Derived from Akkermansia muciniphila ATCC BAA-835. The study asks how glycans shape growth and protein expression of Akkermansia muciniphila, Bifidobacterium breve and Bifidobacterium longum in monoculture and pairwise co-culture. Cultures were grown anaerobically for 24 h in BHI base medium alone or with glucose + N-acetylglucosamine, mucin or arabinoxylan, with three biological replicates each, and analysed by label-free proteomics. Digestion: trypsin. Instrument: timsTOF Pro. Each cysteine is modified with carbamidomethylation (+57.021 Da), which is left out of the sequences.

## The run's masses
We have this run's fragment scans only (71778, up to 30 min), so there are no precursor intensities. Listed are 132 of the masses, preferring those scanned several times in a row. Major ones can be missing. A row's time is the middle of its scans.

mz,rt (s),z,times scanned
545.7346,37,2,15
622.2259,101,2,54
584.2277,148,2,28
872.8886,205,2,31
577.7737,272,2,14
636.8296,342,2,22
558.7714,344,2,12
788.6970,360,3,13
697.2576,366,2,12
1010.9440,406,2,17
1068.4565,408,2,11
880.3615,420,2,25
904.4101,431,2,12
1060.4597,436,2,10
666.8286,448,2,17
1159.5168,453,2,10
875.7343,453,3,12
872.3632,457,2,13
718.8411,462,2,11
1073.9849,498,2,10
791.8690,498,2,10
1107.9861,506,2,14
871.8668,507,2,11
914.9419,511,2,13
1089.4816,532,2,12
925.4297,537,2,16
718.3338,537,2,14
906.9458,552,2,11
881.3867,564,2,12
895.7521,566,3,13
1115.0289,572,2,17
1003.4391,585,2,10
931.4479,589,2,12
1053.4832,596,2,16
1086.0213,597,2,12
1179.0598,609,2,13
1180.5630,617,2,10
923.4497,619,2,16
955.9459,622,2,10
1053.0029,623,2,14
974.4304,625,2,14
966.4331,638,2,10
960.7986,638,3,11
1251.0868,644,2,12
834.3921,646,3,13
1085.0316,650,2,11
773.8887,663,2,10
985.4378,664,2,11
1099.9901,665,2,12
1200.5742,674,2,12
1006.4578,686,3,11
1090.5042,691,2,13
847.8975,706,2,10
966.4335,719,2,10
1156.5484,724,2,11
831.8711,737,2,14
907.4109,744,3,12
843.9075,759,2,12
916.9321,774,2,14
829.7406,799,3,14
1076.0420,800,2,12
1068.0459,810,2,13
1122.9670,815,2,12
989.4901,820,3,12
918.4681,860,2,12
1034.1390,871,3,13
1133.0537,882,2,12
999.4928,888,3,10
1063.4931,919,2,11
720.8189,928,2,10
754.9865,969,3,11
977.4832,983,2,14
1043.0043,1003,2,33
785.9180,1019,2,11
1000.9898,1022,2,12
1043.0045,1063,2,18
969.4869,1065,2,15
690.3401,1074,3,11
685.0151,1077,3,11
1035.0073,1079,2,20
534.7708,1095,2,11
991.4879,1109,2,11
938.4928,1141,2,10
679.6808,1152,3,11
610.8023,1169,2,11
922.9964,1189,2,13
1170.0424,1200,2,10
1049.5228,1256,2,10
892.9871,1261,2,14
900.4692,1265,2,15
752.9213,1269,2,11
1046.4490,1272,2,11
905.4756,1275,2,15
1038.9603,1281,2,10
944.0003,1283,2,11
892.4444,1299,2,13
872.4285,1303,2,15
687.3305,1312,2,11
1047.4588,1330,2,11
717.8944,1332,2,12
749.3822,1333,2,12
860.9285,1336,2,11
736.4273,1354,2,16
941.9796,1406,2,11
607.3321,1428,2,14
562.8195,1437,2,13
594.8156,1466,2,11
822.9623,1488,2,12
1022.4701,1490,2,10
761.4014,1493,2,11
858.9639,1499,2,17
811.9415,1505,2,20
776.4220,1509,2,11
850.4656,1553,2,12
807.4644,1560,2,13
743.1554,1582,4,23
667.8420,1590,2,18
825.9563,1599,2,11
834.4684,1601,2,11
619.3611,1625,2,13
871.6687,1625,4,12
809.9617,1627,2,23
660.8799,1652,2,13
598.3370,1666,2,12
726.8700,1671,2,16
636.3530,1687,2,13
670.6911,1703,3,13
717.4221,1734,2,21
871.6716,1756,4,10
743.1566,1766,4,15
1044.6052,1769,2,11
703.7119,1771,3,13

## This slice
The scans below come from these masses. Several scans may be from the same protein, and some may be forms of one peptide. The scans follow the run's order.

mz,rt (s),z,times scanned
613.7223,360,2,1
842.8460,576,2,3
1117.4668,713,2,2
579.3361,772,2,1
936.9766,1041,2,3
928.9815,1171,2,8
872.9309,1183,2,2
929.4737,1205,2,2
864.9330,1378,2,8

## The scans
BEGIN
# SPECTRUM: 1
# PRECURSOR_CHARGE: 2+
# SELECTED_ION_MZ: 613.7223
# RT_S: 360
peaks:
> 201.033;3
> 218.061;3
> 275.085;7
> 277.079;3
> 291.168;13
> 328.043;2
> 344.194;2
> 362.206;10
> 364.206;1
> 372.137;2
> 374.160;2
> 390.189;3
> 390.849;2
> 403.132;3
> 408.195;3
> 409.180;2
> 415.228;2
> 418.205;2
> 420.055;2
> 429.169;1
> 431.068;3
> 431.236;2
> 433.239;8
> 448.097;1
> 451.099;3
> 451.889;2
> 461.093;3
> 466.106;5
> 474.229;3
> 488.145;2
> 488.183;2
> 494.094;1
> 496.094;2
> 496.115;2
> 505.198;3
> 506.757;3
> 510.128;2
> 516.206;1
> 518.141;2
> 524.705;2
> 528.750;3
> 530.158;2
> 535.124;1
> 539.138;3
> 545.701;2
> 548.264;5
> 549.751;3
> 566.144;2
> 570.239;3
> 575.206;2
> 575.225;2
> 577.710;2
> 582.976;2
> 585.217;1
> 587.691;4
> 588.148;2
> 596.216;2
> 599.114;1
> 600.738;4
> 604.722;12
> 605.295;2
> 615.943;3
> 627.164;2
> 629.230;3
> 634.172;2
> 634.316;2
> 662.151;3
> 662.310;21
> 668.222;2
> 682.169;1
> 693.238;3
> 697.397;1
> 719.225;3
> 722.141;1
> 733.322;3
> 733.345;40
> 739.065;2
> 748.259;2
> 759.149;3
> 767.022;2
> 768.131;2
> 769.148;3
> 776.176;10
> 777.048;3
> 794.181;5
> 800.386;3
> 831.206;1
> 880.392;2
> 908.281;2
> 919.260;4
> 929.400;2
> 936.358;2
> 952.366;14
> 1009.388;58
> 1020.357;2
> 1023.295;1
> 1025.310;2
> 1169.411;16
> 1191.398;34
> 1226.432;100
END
Matches: unknown

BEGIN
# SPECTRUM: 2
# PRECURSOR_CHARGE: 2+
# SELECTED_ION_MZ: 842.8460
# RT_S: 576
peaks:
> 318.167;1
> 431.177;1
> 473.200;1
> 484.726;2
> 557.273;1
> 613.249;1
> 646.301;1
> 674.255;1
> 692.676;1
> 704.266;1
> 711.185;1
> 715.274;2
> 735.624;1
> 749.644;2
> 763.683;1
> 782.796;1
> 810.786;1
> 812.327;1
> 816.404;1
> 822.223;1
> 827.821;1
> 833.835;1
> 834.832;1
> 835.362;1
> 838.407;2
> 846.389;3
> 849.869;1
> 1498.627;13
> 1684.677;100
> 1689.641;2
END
Matches: unidentified

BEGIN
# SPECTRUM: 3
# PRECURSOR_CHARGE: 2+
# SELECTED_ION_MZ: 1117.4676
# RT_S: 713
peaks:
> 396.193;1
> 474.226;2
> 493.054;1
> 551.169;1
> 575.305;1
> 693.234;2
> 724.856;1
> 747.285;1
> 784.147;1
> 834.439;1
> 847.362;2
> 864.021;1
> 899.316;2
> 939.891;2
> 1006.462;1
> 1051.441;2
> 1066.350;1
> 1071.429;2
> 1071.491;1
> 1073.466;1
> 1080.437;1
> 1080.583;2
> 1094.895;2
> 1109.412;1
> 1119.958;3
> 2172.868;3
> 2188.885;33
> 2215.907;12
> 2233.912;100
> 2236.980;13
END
Matches: unassigned

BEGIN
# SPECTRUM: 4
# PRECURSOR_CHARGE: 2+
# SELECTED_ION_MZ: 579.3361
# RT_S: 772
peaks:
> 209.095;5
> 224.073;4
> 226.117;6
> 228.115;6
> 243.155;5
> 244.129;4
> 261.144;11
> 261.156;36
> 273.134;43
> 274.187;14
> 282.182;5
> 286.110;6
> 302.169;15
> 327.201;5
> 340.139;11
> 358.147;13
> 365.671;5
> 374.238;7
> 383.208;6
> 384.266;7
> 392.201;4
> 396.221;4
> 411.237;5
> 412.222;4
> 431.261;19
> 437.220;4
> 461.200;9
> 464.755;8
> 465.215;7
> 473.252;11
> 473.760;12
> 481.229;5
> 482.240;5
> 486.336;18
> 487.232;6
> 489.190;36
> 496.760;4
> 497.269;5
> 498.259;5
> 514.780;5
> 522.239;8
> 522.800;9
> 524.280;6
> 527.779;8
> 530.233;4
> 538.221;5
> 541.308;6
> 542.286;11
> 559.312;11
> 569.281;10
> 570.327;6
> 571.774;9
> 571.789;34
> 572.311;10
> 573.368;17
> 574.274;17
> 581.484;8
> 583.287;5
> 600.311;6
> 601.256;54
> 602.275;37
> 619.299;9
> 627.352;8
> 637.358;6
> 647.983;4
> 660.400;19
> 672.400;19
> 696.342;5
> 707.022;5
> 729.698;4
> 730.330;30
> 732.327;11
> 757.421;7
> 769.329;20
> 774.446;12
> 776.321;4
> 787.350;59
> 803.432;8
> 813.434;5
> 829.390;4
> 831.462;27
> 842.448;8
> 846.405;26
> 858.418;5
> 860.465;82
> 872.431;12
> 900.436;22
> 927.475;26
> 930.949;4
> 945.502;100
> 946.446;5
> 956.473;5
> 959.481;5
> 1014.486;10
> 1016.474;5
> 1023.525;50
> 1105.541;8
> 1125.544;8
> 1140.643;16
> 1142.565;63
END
Matches: unassigned

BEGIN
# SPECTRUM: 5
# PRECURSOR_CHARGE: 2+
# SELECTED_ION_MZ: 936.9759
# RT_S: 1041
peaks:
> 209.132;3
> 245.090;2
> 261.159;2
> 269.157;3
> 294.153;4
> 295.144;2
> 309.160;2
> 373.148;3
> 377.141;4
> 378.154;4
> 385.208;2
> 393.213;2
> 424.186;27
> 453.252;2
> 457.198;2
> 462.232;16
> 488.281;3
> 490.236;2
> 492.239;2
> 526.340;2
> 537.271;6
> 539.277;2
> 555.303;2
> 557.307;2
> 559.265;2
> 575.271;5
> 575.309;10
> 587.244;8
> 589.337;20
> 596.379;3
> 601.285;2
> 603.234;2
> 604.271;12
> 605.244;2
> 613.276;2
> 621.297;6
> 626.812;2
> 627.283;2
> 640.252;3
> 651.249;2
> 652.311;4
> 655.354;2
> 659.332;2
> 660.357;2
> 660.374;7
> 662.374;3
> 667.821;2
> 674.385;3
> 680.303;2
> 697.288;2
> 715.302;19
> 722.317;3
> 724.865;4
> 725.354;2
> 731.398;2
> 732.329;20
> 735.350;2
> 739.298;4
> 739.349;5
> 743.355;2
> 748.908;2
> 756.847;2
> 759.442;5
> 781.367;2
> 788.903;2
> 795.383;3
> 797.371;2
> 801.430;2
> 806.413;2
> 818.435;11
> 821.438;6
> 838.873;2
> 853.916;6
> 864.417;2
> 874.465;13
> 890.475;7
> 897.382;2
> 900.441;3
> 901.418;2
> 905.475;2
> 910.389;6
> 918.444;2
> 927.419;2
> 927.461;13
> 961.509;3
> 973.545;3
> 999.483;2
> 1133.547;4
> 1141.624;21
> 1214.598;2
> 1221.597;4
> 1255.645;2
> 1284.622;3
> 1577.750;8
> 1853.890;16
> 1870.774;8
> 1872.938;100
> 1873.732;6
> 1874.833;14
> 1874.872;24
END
Matches: {"FNDLNQPAVDVAPVVM(ox)K": "99%"}
Labelled peaks: 245.090 b2-NH3, 294.153 y2, 377.141 b3, 385.208 int. AVDV, 393.213 y3, 462.232 a4, 490.236 b4, 587.244 b5-NH3, 589.337 y5, 596.379 y6-CH4SO, 604.271 b5, 660.374 y6, 715.302 b6-NH3, 732.329 b6, 748.908 y14^2+, 759.442 y7, 806.413 y15^2+, 874.465 y8, 973.545 y9, 999.483 b9, 1141.624 y11, 1284.622 b12, 1872.938 prec
Likely interfering peptide: FFELNSGDAASGVNTVGGK, 2+, precursor 935.45. Ions: 295.144 b2, 424.186 b3, 537.271 b4, 575.309 y6, 674.385 y7, 731.398 y8, 818.435 y9, 910.389 b8

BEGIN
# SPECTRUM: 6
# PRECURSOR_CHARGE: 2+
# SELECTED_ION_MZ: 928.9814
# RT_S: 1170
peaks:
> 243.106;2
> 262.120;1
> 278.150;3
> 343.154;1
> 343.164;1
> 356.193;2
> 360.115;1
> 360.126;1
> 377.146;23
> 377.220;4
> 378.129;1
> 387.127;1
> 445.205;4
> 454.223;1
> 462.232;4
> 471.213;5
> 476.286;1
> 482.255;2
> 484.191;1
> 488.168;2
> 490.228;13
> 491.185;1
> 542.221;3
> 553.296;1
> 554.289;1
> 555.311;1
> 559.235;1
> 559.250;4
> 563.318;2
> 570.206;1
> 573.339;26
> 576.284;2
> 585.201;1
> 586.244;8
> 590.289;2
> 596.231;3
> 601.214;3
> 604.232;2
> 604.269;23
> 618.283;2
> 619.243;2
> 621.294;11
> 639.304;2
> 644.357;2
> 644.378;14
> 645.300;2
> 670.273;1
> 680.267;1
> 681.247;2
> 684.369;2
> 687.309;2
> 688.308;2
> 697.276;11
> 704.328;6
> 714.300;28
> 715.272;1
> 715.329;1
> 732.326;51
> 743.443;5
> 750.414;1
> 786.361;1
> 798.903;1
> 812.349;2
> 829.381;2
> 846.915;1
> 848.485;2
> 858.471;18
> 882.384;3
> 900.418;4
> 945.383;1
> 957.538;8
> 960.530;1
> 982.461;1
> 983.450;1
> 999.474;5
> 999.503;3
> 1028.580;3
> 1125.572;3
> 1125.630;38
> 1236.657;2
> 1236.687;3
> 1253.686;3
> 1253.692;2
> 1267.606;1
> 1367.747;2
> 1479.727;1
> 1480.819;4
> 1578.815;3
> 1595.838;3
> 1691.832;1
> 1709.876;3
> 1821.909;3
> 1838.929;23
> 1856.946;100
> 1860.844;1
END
Against scan 5, the neutral mass is about 15.99 Da lighter. Recurring here: scan 5's b3, b4, b5, b6 and b9. Moved by the same mass: that scan's y3 to 377.220, y5 to 573.339, y6 to 644.378, y7 to 743.443, y8 to 858.471.
Matches: {"FNDLNQPAVDVAPVVMK": "99%"}
Labelled peaks: 243.106 int. NQ, 262.120 b2, 278.150 y2, 356.193 int. LNQ, 360.115 b3-NH3, 377.146 b3, 377.220 y3, 462.232 a4, 476.286 y4, 482.255 int. PAVDV, 490.228 b4, 553.296 int. PAVDVA, 563.318 y11^2+, 573.339 y5, 604.269 b5, 644.378 y6, 684.369 y13^2+, 732.326 b6, 743.443 y7, 812.349 b7-NH3, 829.381 b7, 858.471 y8, 900.418 b8, 957.538 y9, 982.461 b9-NH3, 999.503 b9, 1028.580 y10, 1125.630 y11, 1236.657 y12-NH3, 1253.692 y12, 1267.606 b12-NH3, 1367.747 y13, 1480.819 y14, 1578.815 y15-NH3, 1595.838 y15, 1709.876 y16, 1856.946 prec

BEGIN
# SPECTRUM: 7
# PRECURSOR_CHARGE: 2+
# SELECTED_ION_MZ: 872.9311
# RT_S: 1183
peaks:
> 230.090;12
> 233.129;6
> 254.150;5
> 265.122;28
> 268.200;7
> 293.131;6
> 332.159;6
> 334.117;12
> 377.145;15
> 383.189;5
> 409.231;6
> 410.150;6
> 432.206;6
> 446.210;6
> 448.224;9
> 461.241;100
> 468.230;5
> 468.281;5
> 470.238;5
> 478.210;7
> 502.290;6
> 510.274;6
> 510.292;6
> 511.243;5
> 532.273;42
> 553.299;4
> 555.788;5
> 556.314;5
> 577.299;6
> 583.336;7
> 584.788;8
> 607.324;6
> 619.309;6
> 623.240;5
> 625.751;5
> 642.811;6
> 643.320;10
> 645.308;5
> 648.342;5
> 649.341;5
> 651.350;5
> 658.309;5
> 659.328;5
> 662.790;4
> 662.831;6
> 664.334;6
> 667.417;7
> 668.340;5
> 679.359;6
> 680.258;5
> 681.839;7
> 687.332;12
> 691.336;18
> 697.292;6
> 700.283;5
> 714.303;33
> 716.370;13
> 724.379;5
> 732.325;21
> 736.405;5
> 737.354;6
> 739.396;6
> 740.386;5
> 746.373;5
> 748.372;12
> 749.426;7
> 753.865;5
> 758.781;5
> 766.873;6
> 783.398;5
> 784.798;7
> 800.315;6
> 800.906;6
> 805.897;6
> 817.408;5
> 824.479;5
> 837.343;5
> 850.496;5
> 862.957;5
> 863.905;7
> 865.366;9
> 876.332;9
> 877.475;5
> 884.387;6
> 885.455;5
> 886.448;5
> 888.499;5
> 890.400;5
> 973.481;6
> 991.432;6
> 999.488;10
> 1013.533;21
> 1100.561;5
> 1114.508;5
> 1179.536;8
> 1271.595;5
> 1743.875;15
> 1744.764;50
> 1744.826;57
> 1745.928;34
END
Against scan 5, this peptide measures about 128.09 Da lighter. The peaks in common include scan 5's b3, b6 and b9. Moved by the same mass: scan 5's y3 to 265.122 (y2 here), y5 to 461.241 (y4 here), y6 to 532.273 (y5 here), y8 to 746.373 (y7 here), y11 to 1013.533 (y10 here).
Matches: {"FNDLNQPAVDVAPVVM(ox)": "90%"}
Labelled peaks: 265.122 y2, 377.145 b3, 383.189 int. PAVD, 461.241 y4, 468.281 y5-CH4SO, 532.273 y5, 553.299 int. PAVDVA, 732.325 b6, 746.373 y7, 999.488 b9, 1013.533 y10, 1114.508 b10

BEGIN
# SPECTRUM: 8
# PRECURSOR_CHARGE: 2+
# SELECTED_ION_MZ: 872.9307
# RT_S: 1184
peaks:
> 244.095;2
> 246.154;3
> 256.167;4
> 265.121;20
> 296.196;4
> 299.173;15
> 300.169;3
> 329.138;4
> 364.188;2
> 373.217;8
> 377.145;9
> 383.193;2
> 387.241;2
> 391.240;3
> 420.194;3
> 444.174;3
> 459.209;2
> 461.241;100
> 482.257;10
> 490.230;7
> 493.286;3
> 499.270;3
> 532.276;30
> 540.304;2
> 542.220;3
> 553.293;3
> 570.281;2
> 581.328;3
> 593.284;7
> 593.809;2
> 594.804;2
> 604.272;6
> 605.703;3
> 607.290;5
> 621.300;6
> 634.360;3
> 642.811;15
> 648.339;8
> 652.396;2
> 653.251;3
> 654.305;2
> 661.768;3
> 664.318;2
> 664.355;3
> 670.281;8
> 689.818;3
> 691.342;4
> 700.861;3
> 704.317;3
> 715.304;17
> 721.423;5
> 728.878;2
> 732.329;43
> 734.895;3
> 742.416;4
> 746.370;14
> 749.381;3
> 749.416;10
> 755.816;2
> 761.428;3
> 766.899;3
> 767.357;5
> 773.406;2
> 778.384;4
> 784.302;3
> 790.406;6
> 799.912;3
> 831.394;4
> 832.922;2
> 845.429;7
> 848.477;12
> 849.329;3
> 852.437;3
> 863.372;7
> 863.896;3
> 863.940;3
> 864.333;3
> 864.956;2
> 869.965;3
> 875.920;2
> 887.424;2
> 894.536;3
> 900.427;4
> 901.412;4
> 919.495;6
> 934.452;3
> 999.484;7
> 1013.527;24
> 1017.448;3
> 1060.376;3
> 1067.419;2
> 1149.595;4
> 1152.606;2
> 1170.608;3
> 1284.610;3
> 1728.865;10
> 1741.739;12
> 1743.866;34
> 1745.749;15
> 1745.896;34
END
The same precursor as scan 7 and at about the same time. Shared peaks include that scan's b3, b6, b9, y2, y4, y5, y7 and y10.
Matches: {"FNDLNQPAVDVAPVVM(ox)": "99%"}
Labelled peaks: 265.121 y2, 296.196 int. PVV, 364.188 y3, 377.145 b3, 383.193 int. PAVD, 461.241 y4, 482.257 int. PAVDV, 490.230 b4, 532.276 y5, 553.293 int. PAVDVA, 604.272 b5, 715.304 b6-NH3, 732.329 b6, 746.370 y7, 845.429 y8, 900.427 b8, 999.484 b9, 1013.527 y10, 1284.610 b12

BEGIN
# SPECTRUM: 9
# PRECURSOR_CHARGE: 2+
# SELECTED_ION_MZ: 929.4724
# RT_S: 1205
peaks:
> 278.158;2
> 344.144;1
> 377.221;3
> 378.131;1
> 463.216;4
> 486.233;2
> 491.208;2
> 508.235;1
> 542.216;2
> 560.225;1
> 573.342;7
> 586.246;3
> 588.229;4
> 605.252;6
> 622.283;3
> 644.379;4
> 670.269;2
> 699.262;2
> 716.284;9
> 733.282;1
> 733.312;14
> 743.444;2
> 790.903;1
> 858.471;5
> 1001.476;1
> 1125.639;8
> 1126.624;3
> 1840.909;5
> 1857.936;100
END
Against scan 6, this peptide measures about 0.98 Da heavier. The peaks in common include scan 6's y2, y3, y5, y6, y7, y8 and y11. Shifted by that mass: scan 6's b3 to 378.131, b4 to 491.208, b5 to 605.252, b6 to 733.312.
Matches: {"FN(deam)DLNQPAVDVAPVVMK": "95%"}
Labelled peaks: 278.158 y2, 344.144 int. N(deam)DL, 377.221 y3, 378.131 b3, 463.216 a4, 491.208 b4, 573.342 y5, 588.229 b5-NH3, 605.252 b5, 644.379 y6, 716.284 b6-NH3, 733.312 b6, 743.444 y7, 858.471 y8, 1125.639 y11, 1857.936 prec

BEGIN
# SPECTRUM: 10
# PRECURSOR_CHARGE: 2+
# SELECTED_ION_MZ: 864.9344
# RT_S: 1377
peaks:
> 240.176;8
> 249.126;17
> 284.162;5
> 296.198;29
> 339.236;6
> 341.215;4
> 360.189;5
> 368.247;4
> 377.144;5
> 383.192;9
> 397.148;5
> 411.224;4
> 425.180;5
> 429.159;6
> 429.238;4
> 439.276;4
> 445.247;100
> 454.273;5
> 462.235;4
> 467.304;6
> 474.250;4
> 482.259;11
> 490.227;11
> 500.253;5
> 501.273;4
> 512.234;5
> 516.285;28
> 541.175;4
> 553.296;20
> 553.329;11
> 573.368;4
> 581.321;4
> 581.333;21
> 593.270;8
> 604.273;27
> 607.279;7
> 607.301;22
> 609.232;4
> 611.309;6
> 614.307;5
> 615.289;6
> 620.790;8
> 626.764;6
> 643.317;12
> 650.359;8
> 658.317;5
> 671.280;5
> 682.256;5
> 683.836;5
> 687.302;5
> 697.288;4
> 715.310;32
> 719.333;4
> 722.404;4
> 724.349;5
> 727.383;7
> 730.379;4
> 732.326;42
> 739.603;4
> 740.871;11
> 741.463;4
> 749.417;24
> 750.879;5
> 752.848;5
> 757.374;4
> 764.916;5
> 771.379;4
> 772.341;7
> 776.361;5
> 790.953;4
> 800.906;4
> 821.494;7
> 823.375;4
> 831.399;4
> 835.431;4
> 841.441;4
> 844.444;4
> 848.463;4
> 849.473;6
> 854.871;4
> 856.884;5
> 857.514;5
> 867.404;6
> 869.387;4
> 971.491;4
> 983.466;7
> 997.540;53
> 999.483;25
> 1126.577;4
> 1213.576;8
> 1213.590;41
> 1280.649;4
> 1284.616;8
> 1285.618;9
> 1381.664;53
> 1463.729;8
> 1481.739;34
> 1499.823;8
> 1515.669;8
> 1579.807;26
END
Against scan 8, this peptide measures about 15.99 Da lighter. Shared peaks include scan 8's b3, b4, b5, b6, b9 and b12. Shifted by that mass: scan 8's y2 to 249.126, y4 to 445.247, y5 to 516.285, y7 to 730.379, y10 to 997.540.
Matches: {"FNDLNQPAVDVAPVVM": "99%"}
Labelled peaks: 249.126 y2, 296.198 int. PVV, 377.144 b3, 383.192 int. PAVD, 445.247 y4, 462.235 a4, 482.259 int. PAVDV, 490.227 b4, 516.285 y5, 553.296 int. PAVDVA, 604.273 b5, 715.310 b6-NH3, 730.379 y7, 732.326 b6, 971.491 a9, 997.540 y10, 999.483 b9, 1213.590 b11, 1284.616 b12, 1285.618 b12 isotope, 1381.664 b13, 1463.729 b14-NH3, 1579.807 b15

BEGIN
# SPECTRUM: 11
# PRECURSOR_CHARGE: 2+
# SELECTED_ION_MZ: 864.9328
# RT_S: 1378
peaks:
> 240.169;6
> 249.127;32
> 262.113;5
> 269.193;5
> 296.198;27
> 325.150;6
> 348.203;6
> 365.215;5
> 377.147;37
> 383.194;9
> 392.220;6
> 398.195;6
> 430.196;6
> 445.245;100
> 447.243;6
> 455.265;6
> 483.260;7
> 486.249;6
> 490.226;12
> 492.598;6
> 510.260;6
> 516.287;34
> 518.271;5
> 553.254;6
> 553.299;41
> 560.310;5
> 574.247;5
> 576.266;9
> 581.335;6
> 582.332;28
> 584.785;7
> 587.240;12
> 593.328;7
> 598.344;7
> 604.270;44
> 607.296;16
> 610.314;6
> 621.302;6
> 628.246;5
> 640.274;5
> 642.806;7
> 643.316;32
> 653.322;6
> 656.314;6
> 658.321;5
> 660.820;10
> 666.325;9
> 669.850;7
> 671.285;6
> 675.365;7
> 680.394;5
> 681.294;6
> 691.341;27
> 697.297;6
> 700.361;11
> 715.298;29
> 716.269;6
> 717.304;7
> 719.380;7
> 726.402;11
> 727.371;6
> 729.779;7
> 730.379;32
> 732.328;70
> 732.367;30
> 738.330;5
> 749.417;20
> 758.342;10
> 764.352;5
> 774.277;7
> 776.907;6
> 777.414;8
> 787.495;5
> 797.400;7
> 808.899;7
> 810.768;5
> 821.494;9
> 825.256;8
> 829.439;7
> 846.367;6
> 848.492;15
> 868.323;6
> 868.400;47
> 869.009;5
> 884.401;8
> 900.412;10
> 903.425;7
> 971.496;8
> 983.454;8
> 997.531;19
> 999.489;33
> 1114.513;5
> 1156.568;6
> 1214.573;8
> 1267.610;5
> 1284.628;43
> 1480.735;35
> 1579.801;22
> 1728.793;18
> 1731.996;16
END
Same precursor as scan 10 and at about the same time. Shared peaks include scan 10's b9, b12, b15, y2, y4, y5, y7 and y10.
Matches: {"FNDLNQPAVDVAPVVM": "99%"}
Labelled peaks: 249.127 y2, 296.198 int. PVV, 377.147 b3, 445.245 y4, 490.226 b4, 516.287 y5, 553.299 int. PAVDVA, 587.240 b5-NH3, 604.270 b5, 715.298 b6-NH3, 730.379 y7, 732.328 b6, 829.439 y8, 900.412 b8, 971.496 a9, 997.531 y10, 999.489 b9, 1114.513 b10, 1267.610 b12-NH3, 1284.628 b12, 1480.735 b14, 1579.801 b15

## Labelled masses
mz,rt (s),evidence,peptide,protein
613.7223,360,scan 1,not assigned,-
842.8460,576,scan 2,not assigned,-
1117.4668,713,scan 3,not assigned,-
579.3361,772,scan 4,not assigned,-
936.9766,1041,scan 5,FNDLNQPAVDVAPVVM(ox)K,Uncharacterized protein (B2UQ52)
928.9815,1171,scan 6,FNDLNQPAVDVAPVVMK,Uncharacterized protein (B2UQ52)
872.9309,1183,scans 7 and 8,FNDLNQPAVDVAPVVM(ox),Uncharacterized protein (B2UQ52)
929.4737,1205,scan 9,FN(deam)DLNQPAVDVAPVVMK,Uncharacterized protein (B2UQ52)
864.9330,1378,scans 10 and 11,FNDLNQPAVDVAPVVM,Uncharacterized protein (B2UQ52)

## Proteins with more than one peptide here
- Scans 5, 6, 7, 8, 9, 10 and 11: 2 peptides of Uncharacterized protein (Amuc_0751, B2UQ52). These scans cover residues 53-69 of its 72 residues.